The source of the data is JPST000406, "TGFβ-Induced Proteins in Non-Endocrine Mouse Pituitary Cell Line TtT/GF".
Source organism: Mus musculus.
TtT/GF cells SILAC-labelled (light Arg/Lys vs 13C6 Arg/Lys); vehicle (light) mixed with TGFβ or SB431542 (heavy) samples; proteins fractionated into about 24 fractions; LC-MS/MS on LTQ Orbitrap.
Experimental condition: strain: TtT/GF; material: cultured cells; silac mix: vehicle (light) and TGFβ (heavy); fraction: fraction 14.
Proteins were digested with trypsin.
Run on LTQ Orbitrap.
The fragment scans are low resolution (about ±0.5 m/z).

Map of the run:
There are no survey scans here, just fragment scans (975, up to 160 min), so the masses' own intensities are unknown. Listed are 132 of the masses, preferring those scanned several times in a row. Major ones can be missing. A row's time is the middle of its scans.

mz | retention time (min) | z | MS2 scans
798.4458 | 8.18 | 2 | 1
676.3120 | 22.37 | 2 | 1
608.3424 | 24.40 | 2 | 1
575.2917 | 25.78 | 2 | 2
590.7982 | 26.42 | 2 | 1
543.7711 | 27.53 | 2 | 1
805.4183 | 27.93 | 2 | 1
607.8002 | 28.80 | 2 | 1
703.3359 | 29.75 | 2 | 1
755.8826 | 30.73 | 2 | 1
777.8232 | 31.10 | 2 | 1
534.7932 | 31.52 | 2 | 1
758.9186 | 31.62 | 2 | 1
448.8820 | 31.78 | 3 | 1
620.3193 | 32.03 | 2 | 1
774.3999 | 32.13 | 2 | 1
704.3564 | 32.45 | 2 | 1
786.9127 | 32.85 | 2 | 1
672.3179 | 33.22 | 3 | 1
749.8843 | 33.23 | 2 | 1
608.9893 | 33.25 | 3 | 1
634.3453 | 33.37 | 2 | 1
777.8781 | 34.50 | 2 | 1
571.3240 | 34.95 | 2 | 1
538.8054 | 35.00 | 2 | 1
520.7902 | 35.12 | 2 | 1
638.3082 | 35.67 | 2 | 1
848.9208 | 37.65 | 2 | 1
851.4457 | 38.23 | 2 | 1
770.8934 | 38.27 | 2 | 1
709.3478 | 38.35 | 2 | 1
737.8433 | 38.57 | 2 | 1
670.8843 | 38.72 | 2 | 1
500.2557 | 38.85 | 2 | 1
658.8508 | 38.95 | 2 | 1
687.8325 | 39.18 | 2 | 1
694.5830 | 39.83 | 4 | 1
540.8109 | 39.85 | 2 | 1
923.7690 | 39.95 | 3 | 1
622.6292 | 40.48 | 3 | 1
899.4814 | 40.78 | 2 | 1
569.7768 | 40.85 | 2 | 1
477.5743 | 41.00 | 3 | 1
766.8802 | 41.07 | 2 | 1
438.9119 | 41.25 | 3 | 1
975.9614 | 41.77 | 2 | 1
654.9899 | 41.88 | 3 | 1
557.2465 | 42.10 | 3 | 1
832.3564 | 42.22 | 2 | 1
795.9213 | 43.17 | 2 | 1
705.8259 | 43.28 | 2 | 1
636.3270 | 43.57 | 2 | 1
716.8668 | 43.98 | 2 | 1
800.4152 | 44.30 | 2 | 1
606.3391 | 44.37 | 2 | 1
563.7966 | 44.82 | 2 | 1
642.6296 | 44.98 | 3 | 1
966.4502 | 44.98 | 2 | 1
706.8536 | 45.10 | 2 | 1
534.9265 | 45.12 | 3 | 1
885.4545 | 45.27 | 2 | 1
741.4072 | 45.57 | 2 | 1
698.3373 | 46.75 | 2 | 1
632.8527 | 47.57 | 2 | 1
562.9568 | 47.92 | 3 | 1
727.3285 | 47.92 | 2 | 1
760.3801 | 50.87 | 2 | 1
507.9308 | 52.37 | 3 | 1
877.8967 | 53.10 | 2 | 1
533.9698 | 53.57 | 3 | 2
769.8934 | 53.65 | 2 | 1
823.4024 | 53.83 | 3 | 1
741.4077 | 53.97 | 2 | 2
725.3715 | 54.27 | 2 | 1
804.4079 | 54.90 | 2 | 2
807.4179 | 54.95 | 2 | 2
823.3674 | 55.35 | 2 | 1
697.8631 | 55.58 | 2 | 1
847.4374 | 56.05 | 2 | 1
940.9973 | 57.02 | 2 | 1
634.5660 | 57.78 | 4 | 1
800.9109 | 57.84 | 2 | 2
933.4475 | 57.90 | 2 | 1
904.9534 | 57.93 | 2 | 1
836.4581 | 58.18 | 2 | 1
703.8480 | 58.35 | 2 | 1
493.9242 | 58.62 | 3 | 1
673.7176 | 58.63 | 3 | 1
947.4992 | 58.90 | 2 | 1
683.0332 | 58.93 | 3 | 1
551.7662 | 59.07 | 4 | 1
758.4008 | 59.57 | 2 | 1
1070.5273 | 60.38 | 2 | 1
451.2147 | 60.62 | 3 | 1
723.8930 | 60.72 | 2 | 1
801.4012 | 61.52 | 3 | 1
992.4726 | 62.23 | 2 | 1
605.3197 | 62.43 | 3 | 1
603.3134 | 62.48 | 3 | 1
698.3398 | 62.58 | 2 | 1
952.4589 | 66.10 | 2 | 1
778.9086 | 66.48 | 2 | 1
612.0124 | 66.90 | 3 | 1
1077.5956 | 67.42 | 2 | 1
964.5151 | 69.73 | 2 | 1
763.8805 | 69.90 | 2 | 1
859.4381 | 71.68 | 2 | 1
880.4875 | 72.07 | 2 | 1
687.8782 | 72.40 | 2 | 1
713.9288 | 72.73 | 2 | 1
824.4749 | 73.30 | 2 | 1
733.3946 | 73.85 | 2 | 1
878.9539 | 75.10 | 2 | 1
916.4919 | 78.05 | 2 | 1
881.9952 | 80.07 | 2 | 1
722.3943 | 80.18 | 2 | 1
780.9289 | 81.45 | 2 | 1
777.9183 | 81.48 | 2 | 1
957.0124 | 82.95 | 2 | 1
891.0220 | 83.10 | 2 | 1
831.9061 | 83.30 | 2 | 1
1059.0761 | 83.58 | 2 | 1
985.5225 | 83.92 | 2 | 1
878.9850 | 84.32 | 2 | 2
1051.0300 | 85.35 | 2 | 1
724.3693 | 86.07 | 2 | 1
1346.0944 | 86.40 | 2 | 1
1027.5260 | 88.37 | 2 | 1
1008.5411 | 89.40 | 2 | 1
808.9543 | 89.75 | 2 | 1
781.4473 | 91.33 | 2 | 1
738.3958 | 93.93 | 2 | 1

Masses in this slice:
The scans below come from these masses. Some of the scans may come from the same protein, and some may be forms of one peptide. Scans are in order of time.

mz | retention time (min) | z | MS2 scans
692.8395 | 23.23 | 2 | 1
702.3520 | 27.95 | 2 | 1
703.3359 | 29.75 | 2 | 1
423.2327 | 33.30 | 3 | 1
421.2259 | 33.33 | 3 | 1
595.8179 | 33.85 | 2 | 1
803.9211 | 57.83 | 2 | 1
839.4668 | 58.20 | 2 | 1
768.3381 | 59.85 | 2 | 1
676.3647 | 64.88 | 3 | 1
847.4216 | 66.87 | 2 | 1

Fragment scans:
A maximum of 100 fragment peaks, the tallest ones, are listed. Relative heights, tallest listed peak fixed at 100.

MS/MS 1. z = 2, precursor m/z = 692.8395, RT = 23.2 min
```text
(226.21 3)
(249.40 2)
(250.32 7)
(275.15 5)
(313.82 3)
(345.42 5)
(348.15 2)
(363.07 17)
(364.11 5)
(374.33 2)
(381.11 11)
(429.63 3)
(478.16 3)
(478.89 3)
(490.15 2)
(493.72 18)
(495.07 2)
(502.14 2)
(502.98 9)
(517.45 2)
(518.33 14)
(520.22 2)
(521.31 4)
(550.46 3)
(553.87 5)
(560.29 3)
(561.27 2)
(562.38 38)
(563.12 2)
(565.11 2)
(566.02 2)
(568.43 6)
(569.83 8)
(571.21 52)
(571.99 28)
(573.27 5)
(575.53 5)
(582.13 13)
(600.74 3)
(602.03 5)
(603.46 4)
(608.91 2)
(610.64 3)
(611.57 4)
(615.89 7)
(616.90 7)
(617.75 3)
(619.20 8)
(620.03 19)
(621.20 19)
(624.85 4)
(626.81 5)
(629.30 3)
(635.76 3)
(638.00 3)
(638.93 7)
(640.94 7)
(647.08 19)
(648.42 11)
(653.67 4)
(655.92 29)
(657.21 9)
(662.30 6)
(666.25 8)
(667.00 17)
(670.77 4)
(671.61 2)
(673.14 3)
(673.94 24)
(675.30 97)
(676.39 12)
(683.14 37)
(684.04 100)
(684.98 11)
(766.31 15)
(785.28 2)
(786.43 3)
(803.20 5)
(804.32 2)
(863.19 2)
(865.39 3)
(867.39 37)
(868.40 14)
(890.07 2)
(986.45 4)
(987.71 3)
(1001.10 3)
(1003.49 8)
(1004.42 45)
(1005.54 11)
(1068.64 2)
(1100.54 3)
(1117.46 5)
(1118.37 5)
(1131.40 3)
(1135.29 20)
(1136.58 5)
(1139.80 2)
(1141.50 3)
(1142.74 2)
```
Call: NEHHTALSNMPK[+6.0201]
Chance of being right: 99%
Protein: Leucyl-cystinyl aminopeptidase (Lnpep, Q8C129)
Assigned peaks: 684.04 prec-H2O++ | 571.21 y10++ | 1004.42 y9 | 562.38 y10-H2O++ | 867.39 y8 | 1135.29 b10 | 493.72 y9-H2O++ or b9-H2O++ | 363.07 b3-H2O or y3-H2O | 766.31 y7 | 868.40 y8 isotope | 518.33 b4 | 582.13 y5 | 1005.54 y9 isotope | 381.11 y3 or b3 | 502.98 y9++ or b9++ | 619.20 b5 | 1117.46 b10-H2O | 803.20 b7 | 478.16 y4-NH3 | 673.14 b6-NH3 | 1141.50 y10 | 785.28 b7-H2O | 495.07 y4 | 490.15 a4 | 804.32 b7 isotope

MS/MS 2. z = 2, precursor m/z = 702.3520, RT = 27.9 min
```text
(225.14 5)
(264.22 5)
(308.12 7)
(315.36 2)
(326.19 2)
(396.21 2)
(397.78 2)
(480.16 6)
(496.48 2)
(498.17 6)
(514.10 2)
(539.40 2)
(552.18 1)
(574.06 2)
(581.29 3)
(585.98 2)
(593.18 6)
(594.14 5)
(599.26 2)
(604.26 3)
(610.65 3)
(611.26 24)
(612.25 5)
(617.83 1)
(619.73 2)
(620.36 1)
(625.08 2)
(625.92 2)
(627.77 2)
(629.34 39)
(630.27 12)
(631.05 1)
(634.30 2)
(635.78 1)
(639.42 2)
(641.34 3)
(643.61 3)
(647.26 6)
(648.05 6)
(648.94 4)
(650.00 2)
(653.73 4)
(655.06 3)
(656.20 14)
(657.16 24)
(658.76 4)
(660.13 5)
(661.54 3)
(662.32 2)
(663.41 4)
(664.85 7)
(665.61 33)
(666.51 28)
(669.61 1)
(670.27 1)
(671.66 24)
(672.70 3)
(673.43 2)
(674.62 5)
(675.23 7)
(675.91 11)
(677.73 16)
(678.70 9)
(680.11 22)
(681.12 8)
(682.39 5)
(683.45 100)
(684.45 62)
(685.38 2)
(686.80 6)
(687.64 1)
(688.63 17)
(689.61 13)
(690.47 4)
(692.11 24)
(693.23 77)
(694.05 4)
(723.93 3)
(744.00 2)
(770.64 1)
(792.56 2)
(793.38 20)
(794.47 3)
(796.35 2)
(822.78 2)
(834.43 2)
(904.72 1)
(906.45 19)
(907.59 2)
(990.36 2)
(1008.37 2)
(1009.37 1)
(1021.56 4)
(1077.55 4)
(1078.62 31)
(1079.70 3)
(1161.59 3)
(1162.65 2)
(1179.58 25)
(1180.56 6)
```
Call: SHTGDLSPNVQSR[+6.0201]
Chance of being right: 99%
Protein: Arf-GAP with SH3 domain, ANK repeat and PH domain-containing protein 1 (Asap1, Q9QWY8)
Assigned peaks: 693.23 prec-H2O++ | 1078.62 y10 | 1179.58 y11 | 611.26 b6 | 793.38 y7 | 906.45 y8 | 308.12 b3-H2O | 498.17 b5 | 593.18 b6-H2O | 480.16 b5-H2O | 1180.56 y11 isotope | 225.14 b2 | 612.25 b6 isotope | 1021.56 y9 | 1079.70 y10 isotope | 794.47 y7 isotope | 1161.59 y11-H2O | 396.21 y3 | 326.19 b3 | 907.59 y8 isotope

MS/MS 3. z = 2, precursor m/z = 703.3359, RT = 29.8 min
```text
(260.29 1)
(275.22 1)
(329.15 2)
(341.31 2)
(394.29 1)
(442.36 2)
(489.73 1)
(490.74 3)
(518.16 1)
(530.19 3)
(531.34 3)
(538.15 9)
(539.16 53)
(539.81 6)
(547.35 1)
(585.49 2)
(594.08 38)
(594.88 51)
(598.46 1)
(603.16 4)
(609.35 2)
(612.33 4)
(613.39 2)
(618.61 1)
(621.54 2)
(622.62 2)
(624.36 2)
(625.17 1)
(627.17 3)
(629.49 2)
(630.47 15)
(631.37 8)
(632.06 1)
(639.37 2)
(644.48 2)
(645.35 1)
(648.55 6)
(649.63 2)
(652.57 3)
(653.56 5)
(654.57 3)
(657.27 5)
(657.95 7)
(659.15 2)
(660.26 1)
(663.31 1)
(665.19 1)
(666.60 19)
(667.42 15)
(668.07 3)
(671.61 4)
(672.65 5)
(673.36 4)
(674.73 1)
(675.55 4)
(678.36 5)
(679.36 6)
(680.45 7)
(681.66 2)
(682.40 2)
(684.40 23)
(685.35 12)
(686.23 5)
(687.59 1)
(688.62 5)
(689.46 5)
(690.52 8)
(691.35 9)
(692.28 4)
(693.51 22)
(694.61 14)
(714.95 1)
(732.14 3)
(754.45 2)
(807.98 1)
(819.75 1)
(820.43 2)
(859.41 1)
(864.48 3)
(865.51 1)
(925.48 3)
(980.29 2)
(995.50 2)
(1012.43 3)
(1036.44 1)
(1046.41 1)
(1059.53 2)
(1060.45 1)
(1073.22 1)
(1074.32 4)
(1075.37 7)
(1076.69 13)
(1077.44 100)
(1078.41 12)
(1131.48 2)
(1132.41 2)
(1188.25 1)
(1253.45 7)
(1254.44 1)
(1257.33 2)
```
Call: SLQPC[+57.0215]EC[+57.0215]HQIK[+6.0201]
Chance of being right: 99%
Protein: WD repeat-containing protein 70 (Wdr70, Q3TWF6)
Assigned peaks: 1077.44 y8 | 539.16 y8++ | 1078.41 y8 isotope | 691.35 y5 | 1253.45 b10 | 673.36 y5-H2O | 692.28 y5 isotope | 1012.43 b8 | 490.74 y7++ | 1059.53 y8-H2O | 980.29 y7 | 329.15 b3 | 820.43 y6 | 1254.44 b10 isotope

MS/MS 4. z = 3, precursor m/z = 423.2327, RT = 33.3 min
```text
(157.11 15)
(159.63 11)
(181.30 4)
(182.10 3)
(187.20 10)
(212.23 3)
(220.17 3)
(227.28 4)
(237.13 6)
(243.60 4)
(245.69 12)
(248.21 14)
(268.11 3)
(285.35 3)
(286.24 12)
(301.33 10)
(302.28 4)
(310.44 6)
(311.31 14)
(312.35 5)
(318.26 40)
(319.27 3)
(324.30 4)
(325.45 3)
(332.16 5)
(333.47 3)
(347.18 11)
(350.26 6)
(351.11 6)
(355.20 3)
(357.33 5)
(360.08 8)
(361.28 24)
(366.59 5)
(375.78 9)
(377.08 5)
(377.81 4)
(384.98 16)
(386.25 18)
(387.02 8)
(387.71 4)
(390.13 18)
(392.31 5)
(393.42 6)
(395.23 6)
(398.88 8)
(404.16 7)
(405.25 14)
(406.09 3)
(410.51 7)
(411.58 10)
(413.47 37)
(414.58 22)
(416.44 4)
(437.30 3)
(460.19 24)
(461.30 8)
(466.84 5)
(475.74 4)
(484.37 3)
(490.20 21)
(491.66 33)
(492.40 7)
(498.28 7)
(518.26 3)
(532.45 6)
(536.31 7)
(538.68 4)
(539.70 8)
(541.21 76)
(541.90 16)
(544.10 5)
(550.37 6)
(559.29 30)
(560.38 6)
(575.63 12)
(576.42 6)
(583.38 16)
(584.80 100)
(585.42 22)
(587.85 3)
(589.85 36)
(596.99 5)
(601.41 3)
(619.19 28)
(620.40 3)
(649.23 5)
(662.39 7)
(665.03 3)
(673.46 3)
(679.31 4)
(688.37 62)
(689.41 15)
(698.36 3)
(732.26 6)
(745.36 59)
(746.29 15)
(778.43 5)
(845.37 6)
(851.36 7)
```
Call: VSVHIIEGDHR[+6.0201]
Chance of being right: 99%
Protein: Fatty acid synthase (Fasn, P19096)
Assigned peaks: 584.80 y10++ | 541.21 y9++ | 318.26 y2 | 491.66 y8++ | 619.19 y5 | 361.28 y9+++ | 490.20 y4 | 390.13 b7++ or y10+++ | 405.25 b4-H2O | 245.69 y4++ | 286.24 b3 | 159.63 y2++ | 187.20 b2 | 536.31 b5 | 732.26 y6 | 845.37 y7 | 778.43 b7 | 406.09 b4-H2O isotope

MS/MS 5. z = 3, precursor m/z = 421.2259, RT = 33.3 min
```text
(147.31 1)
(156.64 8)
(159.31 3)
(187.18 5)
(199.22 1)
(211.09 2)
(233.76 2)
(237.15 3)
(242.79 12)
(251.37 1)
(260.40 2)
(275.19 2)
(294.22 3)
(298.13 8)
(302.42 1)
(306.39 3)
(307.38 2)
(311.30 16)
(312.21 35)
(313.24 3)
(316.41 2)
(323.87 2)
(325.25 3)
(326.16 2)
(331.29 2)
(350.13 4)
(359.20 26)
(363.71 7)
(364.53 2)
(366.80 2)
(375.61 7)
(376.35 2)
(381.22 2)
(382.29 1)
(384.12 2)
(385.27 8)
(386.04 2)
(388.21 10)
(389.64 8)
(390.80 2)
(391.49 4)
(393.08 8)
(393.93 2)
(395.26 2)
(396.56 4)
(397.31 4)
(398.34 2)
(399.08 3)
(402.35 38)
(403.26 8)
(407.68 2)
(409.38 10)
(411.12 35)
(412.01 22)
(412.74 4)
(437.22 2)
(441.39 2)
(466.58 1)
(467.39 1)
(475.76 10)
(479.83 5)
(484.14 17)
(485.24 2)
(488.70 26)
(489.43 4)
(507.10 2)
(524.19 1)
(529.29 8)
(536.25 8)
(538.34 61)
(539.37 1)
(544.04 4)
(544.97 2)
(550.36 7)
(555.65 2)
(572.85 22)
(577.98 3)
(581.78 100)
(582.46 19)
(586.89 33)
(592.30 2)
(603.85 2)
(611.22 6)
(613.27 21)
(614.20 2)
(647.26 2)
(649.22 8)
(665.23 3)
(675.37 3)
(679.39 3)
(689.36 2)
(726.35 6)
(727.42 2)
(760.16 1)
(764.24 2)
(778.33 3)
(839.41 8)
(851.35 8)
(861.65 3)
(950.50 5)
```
Relative to scan 4, this peptide measures about 6.02 Da lighter. Shared peaks include scan 4's b2, b5 and b7. Moved by the same mass: scan 4's y2 to 312.21, y4 to 484.14, y5 to 613.27, y6 to 726.35, y7 to 839.41.
Call: VSVHIIEGDHR
Chance of being right: 99%
Protein: Fatty acid synthase (Fasn, P19096)
Assigned peaks: 581.78 y10++ | 538.34 y9++ | 312.21 y2 | 488.70 y8++ | 359.20 y9+++ | 572.85 y10-H2O++ | 613.27 y5 | 484.14 y4 | 242.79 y4++ or y6+++ | 409.38 b8-H2O++ | 388.21 y10+++ | 475.76 b9++ | 839.41 y7 | 298.13 y5-H2O++ | 529.29 y9-H2O++ | 649.22 b6 | 389.64 b7++ | 536.25 b5 | 363.71 y6++ | 726.35 y6 | 187.18 b2 | 950.50 b9 | 778.33 b7 | 325.25 b6++ | 614.20 y5 isotope | 485.24 y4 isotope | 727.42 y6 isotope

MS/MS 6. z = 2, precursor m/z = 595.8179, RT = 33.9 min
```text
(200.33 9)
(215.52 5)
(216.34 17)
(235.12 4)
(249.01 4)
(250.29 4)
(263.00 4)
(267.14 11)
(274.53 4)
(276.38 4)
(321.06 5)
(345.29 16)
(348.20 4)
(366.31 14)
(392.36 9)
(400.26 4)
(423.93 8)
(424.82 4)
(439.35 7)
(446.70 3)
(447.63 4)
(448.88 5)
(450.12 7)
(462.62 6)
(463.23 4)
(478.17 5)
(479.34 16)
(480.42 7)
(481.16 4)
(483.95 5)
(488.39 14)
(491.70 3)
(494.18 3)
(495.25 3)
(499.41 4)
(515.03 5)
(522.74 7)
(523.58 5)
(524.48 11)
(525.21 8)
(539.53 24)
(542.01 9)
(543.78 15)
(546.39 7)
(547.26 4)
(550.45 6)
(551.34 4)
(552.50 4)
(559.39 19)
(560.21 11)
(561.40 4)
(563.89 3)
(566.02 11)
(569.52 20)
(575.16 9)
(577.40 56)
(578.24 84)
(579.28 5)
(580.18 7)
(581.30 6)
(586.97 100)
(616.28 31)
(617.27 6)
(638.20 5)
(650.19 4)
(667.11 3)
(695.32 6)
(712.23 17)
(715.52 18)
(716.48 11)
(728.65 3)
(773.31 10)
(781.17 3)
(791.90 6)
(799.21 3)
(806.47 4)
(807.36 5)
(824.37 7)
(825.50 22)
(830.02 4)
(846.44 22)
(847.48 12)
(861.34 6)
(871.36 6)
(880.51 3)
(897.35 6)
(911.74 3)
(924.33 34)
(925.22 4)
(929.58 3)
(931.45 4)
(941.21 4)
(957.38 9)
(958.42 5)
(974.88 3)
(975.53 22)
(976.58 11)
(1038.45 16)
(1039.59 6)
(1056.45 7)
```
Call: SQEMVHLVNK[+6.0201]
Chance of being right: 99%
Protein: CD44 antigen (Cd44, P15379)
Assigned peaks: 586.97 prec-H2O++ | 924.33 b8 | 616.28 y5 | 975.53 y8 | 846.44 y7 | 825.50 b7 | 715.52 y6 | 712.23 b6 | 216.34 b2 | 479.34 y4 | 345.29 b3 | 1038.45 b9 | 366.31 y3 | 488.39 y8++ | 847.48 y7 isotope | 267.14 y2 | 716.48 y6 isotope | 976.58 y8 isotope | 575.16 b5 | 423.93 y7++ | 480.42 y4 isotope | 617.27 y5 isotope | 1039.59 b9 isotope | 695.32 b6-NH3 | 807.36 b7-H2O | 925.22 b8 isotope

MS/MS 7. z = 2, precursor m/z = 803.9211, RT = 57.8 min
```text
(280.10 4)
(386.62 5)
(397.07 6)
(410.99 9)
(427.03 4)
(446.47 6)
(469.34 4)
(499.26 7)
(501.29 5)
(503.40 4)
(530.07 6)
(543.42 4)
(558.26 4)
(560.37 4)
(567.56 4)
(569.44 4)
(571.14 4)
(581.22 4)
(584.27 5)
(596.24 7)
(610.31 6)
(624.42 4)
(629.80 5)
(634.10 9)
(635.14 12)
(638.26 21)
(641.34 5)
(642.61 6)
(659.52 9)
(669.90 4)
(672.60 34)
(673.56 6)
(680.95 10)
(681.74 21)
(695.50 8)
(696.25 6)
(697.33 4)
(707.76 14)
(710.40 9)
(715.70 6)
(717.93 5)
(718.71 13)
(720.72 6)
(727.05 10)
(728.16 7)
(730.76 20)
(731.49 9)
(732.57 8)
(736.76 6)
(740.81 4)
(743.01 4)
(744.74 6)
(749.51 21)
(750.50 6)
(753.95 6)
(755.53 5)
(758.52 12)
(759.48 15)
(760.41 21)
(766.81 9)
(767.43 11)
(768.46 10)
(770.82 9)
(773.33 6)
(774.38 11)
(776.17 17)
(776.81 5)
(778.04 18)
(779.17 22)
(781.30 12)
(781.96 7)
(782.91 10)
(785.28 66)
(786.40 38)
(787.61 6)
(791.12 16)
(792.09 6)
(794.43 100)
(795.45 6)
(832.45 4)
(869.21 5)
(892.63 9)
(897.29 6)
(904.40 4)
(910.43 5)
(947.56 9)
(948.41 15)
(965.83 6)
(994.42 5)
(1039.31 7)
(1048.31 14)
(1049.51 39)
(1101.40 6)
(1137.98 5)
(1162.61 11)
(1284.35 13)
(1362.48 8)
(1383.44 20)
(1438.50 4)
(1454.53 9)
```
Call: FPSLLTHNENMVAK[+6.0201]
Chance of being right: 99%
Protein: Large ribosomal subunit protein uL1 (Rpl10a, P53026)
Assigned peaks: 794.43 prec-H2O++ | 1049.51 y9 | 681.74 y12++ | 638.26 y11++ | 1383.44 b12 | 948.41 y8 | 1284.35 b11 | 1162.61 y10 | 1454.53 b13 | 1362.48 y12 | 1039.31 b9 | 641.34 b6-H2O | 910.43 b8 | 427.03 b4-H2O | 558.26 b5

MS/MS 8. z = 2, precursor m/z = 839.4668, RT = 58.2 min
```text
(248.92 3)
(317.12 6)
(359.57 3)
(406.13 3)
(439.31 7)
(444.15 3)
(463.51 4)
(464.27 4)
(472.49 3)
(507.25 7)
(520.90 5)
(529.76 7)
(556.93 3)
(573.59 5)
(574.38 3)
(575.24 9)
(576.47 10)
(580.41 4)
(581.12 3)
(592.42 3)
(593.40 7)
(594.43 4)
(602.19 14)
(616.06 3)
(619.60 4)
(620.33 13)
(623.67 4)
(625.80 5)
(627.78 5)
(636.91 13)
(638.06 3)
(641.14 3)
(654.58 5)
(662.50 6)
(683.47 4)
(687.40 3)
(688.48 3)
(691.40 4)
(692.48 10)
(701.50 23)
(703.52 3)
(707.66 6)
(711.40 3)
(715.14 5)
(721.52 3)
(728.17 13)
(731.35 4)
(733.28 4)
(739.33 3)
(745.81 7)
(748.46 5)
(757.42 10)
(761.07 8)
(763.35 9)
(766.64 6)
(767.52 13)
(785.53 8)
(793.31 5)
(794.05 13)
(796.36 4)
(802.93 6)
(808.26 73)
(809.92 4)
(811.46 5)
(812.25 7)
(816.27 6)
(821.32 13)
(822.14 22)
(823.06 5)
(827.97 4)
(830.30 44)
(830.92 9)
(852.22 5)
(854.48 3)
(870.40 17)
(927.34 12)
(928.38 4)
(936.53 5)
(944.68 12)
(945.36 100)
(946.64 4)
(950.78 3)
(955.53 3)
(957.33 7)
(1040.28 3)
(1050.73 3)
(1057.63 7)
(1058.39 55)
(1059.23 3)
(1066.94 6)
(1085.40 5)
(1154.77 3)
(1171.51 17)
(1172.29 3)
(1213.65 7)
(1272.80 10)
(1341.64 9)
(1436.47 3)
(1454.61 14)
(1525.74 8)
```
Call: YLETLLHSQQQLAK[+6.0201]
Chance of being right: 99%
Protein: Sorting nexin-1 (Snx1, Q9WV80)
Assigned peaks: 945.36 y8 | 808.26 y7 | 1058.39 y9 | 830.30 prec-H2O++ | 701.50 y12++ | 870.40 b7 | 1171.51 y10 | 602.19 b5-H2O | 1454.61 b12 | 636.91 y11++ | 620.33 b5 | 927.34 y8-H2O | 692.48 y12-H2O++ | 1272.80 y11 | 575.24 y5-H2O | 1341.64 b11 | 763.35 b13++ | 1525.74 b13 | 957.33 b8 | 593.40 y5 | 507.25 b4 | 1213.65 b10 | 715.14 b6-H2O | 1085.40 b9 | 852.22 b7-H2O | 733.28 b6 | 1059.23 y9 isotope | 406.13 b3 | 248.92 a2

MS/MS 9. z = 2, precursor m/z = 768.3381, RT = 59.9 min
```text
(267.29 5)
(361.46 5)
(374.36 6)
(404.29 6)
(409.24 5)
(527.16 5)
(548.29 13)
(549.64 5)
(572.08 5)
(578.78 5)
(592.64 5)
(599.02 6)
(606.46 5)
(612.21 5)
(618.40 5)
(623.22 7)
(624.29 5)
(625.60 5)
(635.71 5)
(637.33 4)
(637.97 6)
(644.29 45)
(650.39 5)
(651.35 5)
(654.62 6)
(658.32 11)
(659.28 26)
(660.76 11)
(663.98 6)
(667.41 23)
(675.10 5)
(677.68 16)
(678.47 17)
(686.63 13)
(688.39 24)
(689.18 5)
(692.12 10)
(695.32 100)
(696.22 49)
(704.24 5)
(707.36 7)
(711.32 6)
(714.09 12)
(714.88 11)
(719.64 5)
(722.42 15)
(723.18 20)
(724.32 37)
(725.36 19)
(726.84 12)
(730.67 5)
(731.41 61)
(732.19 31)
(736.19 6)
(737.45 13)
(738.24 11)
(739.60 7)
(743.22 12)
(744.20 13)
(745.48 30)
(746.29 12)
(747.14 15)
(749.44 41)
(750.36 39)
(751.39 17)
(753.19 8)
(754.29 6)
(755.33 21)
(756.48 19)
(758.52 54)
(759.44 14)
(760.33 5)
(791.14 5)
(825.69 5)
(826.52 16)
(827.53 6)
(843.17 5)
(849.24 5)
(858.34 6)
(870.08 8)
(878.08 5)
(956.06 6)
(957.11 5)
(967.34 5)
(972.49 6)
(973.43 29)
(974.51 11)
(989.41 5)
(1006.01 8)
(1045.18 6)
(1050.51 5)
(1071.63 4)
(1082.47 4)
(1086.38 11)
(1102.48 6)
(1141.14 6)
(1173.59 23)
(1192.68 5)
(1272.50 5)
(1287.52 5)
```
Call: SDC[+57.0215]SLFMFGSHNK[+6.0201]
Chance of being right: 99%
Protein: Ribosome production factor 2 homolog (Rpf2, Q9JJ80)
Assigned peaks: 695.32 y6 | 696.22 y6 isotope | 973.43 y8 | 1173.59 y10 | 667.41 y11++ | 826.52 y7 | 548.29 y5 | 1086.38 y9 | 974.51 y8 isotope | 692.12 b6-H2O or b12++ | 404.29 y3 | 827.53 y7 isotope | 267.29 y2

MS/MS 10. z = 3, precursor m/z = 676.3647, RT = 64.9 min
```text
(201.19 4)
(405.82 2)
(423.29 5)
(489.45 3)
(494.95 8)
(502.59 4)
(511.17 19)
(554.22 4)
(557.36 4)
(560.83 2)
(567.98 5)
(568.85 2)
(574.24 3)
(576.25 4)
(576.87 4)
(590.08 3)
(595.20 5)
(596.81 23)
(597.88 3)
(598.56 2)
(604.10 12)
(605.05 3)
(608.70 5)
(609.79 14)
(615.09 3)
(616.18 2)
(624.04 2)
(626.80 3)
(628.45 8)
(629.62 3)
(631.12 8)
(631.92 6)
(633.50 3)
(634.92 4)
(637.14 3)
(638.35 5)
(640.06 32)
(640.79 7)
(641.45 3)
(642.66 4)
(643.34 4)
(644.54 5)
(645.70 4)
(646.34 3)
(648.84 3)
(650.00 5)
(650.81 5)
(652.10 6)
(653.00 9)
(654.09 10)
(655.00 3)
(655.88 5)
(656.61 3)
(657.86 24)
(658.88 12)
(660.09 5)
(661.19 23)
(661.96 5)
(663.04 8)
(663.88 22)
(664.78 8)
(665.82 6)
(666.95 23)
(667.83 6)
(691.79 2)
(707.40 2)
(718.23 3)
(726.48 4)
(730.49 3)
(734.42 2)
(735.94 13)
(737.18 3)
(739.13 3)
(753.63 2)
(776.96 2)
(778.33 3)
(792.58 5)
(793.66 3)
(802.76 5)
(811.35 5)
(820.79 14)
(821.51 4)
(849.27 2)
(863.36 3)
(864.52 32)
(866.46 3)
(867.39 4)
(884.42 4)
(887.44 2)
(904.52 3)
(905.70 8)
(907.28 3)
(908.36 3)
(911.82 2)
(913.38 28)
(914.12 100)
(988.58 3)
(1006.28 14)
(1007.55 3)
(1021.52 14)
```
Call: TVVSGLVNHVPLEQMQNR[+6.0201]
Chance of being right: 99%
Protein: Aminoacyl tRNA synthase complex-interacting multifunctional protein 1 (Aimp1, P31230)
Assigned peaks: 914.12 y16++ | 864.52 y15++ | 511.17 y8++ | 820.79 y14++ | 1021.52 y8 | 609.79 y16+++ | 735.94 y12++ | 494.95 b10-H2O++ | 628.45 a7 | 423.29 y3 | 811.35 y6 | 201.19 b2 | 557.36 b6 | 554.22 y4

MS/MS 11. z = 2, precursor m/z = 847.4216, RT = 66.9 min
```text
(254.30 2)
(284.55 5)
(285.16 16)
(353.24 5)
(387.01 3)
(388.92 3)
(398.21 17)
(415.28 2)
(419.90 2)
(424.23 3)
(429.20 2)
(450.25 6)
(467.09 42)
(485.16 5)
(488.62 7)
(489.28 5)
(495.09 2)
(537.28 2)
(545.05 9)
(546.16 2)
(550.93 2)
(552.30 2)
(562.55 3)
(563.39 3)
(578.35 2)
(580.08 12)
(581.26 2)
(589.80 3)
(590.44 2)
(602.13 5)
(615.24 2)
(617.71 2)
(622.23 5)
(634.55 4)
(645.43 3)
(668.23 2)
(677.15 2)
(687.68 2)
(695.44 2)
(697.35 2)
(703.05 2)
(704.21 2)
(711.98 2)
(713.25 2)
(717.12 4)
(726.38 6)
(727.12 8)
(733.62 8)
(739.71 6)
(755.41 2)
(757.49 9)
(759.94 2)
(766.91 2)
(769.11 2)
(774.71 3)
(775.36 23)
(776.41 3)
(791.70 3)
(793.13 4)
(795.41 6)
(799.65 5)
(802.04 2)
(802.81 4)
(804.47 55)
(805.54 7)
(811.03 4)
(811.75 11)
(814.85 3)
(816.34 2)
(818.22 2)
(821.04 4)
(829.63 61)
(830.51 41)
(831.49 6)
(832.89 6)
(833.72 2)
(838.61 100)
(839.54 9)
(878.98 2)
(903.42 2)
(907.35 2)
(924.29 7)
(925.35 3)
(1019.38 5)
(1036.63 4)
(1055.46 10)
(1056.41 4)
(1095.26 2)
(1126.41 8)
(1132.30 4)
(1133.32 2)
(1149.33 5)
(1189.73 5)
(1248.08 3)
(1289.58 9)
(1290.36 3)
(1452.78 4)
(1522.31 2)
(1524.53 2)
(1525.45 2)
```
Call: QLYYAMEHLGTSFK[+6.0201]
Chance of being right: 99%
Protein: Prolyl 3-hydroxylase 3 (P3h3, Q8CG70)
Assigned peaks: 838.61 prec-H2O++ | 398.21 y7++ | 1055.46 y9 | 545.05 y5 | 1289.58 y11 | 1126.41 y10 | 924.29 y8 | 795.41 y7 | 622.23 b5-NH3 | 1019.38 b8-NH3 | 1149.33 b9 | 1452.78 y12 | 1056.41 y9 isotope | 925.35 y8 isotope | 907.35 y8-NH3 | 546.16 y5 isotope

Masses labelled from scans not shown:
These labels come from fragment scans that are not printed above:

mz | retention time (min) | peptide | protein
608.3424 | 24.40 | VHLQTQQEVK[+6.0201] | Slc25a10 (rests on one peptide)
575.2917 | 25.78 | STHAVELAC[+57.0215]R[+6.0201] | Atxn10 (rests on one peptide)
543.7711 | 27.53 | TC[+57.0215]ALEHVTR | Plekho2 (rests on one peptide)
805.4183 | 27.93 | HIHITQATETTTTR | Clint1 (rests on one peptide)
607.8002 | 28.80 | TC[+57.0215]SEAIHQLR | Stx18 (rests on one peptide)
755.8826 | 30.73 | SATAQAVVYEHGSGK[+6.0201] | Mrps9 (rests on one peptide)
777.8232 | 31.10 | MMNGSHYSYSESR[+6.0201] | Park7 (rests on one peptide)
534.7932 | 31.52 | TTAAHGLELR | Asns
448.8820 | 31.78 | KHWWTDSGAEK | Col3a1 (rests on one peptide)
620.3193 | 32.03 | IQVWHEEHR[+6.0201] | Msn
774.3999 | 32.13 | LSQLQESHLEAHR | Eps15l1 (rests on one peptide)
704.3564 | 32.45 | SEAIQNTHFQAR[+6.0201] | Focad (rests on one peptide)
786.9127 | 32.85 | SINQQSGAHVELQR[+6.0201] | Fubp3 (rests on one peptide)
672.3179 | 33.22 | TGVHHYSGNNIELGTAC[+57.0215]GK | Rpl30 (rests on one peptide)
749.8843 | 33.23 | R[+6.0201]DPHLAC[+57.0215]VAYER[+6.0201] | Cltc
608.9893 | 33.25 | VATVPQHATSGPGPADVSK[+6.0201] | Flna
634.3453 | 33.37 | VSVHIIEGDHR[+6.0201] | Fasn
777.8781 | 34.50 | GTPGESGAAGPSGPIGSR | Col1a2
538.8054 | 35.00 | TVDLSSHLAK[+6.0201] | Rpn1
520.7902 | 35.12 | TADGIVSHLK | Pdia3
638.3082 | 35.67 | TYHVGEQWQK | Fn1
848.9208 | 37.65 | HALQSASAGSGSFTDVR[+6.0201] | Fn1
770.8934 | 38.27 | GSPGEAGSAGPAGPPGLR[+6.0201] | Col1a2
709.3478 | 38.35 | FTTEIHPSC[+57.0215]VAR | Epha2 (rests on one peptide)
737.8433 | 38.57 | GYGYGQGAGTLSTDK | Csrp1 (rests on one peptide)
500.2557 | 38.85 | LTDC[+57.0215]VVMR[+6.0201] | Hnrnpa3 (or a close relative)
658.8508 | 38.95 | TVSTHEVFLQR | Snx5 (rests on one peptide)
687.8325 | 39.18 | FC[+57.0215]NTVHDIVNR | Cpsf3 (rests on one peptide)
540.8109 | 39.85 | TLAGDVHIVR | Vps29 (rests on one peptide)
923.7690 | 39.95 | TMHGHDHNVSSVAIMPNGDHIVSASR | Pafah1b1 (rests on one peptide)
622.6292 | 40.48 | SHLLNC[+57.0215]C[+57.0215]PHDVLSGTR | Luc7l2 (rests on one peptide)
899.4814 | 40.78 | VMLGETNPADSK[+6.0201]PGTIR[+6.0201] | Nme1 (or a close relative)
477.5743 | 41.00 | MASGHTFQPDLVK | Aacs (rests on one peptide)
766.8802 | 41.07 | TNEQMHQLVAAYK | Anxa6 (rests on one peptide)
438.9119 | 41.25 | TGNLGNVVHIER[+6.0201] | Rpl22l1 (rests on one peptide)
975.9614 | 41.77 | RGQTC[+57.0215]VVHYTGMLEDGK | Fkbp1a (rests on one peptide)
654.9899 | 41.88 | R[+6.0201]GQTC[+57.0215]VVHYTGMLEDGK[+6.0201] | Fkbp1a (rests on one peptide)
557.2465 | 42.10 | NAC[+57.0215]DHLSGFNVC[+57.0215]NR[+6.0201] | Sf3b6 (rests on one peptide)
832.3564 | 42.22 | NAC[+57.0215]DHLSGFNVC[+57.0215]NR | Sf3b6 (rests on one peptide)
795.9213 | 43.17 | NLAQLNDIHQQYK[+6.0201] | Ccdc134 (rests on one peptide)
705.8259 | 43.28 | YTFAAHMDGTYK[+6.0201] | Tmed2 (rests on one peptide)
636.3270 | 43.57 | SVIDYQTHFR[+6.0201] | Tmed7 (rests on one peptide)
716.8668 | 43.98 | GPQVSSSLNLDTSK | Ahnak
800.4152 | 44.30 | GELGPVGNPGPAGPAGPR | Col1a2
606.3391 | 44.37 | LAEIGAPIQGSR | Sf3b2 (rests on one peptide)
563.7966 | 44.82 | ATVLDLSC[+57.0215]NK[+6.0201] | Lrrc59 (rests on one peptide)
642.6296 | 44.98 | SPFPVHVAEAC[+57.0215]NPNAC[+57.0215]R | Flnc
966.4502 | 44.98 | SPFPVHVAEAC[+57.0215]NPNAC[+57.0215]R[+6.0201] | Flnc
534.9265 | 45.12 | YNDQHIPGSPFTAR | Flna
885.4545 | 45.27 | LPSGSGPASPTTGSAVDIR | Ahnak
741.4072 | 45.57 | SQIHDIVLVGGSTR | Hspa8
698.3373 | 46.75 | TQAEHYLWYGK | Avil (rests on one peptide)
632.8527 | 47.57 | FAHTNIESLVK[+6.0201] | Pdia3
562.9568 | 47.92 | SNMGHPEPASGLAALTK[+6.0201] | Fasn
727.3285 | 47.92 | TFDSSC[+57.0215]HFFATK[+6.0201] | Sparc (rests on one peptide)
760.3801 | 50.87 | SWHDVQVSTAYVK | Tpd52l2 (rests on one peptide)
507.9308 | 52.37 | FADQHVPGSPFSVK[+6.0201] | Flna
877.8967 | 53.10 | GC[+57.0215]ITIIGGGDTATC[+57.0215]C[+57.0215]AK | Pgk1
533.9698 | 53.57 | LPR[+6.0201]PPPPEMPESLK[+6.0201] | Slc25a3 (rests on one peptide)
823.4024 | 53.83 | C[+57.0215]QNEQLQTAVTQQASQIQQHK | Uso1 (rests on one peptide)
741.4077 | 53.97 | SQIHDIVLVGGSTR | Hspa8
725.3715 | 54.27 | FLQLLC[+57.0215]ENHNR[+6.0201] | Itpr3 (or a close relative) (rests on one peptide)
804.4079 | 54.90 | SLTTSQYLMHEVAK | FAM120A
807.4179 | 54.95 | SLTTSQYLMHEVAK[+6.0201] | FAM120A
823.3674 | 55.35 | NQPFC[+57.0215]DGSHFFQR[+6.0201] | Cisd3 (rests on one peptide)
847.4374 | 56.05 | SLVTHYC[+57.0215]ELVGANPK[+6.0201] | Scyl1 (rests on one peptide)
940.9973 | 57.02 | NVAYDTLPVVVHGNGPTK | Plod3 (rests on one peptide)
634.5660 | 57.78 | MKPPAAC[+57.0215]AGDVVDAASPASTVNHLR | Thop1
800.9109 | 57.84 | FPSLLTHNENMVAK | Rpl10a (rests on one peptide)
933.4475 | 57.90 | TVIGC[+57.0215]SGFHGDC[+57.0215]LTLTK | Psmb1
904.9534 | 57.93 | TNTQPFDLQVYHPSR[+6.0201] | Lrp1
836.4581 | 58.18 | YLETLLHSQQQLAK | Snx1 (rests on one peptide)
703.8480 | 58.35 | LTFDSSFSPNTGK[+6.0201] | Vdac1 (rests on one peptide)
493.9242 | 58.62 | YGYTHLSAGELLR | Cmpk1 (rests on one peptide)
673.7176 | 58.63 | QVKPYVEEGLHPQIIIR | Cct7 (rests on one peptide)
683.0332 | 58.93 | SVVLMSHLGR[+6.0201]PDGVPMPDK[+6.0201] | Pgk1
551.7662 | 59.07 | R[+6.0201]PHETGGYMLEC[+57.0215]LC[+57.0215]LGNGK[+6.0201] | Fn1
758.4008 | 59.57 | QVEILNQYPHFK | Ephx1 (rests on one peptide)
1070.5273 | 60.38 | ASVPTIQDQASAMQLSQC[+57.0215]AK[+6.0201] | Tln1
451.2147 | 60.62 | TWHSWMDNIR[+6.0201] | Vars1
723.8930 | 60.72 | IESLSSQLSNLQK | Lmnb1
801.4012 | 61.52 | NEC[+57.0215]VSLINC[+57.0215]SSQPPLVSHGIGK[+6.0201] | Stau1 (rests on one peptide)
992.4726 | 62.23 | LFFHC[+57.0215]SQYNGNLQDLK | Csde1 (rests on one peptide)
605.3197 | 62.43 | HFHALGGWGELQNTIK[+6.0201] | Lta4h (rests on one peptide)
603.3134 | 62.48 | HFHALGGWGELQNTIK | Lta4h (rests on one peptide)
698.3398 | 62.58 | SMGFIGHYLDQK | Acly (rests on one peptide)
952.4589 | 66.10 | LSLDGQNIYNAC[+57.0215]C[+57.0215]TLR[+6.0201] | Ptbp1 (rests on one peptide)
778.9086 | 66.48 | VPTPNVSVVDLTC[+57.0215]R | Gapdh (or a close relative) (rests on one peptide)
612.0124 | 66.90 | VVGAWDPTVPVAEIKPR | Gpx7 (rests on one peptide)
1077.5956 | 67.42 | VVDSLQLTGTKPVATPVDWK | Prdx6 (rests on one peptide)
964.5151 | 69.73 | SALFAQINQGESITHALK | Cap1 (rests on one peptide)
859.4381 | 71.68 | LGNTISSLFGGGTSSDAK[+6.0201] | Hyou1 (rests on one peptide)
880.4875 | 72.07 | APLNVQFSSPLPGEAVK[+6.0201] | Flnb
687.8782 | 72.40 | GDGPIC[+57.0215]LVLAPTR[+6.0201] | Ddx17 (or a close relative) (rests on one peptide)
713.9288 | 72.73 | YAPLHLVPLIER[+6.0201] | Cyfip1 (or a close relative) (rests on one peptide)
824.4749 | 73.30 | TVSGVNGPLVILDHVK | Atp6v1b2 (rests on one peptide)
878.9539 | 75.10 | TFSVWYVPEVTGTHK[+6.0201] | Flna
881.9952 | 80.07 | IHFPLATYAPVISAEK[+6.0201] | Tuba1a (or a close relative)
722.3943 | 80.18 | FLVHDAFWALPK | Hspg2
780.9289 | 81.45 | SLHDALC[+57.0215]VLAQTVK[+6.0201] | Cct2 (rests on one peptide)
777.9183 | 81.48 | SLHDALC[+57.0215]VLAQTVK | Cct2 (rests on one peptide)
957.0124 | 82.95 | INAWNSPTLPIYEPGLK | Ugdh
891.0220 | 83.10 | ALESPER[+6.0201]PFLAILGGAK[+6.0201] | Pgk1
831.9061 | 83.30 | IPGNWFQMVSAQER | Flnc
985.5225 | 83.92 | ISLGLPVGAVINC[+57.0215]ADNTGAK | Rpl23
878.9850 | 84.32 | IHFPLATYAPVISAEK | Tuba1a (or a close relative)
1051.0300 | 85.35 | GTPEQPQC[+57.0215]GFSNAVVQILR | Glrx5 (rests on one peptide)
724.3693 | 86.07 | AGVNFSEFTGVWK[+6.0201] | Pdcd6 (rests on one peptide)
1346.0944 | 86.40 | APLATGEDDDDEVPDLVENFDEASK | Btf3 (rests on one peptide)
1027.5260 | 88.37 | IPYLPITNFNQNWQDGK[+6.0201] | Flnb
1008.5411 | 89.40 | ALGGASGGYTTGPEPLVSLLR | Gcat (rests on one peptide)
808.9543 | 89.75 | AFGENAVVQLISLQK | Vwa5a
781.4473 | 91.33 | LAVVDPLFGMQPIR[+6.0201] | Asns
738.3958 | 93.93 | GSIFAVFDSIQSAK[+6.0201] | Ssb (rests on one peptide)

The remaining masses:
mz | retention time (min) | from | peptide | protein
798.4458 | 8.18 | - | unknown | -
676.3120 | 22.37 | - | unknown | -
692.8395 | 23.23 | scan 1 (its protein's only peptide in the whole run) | NEHHTALSNMPK[+6.0201] | Lnpep (rests on one peptide)
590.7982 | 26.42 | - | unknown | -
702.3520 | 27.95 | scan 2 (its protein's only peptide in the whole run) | SHTGDLSPNVQSR[+6.0201] | Asap1 (rests on one peptide)
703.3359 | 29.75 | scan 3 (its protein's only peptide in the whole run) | SLQPC[+57.0215]EC[+57.0215]HQIK[+6.0201] | Wdr70 (rests on one peptide)
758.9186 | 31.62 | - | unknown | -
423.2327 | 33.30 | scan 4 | VSVHIIEGDHR[+6.0201] | Fasn
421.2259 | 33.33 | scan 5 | VSVHIIEGDHR | Fasn
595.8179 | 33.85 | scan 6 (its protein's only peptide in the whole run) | SQEMVHLVNK[+6.0201] | Cd44 (rests on one peptide)
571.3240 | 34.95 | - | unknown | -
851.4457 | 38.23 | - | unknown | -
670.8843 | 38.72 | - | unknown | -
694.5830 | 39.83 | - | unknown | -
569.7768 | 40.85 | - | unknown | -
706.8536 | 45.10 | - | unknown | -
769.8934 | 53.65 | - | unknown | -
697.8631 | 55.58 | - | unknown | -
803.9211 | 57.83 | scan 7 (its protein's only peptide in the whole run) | FPSLLTHNENMVAK[+6.0201] | Rpl10a (rests on one peptide)
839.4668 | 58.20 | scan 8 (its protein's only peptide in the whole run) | YLETLLHSQQQLAK[+6.0201] | Snx1 (rests on one peptide)
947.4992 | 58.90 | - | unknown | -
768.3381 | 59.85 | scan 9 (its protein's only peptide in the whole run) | SDC[+57.0215]SLFMFGSHNK[+6.0201] | Rpf2 (rests on one peptide)
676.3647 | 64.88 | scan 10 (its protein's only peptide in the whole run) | TVVSGLVNHVPLEQMQNR[+6.0201] | Aimp1 (rests on one peptide)
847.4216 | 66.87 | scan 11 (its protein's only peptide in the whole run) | QLYYAMEHLGTSFK[+6.0201] | P3h3 (rests on one peptide)
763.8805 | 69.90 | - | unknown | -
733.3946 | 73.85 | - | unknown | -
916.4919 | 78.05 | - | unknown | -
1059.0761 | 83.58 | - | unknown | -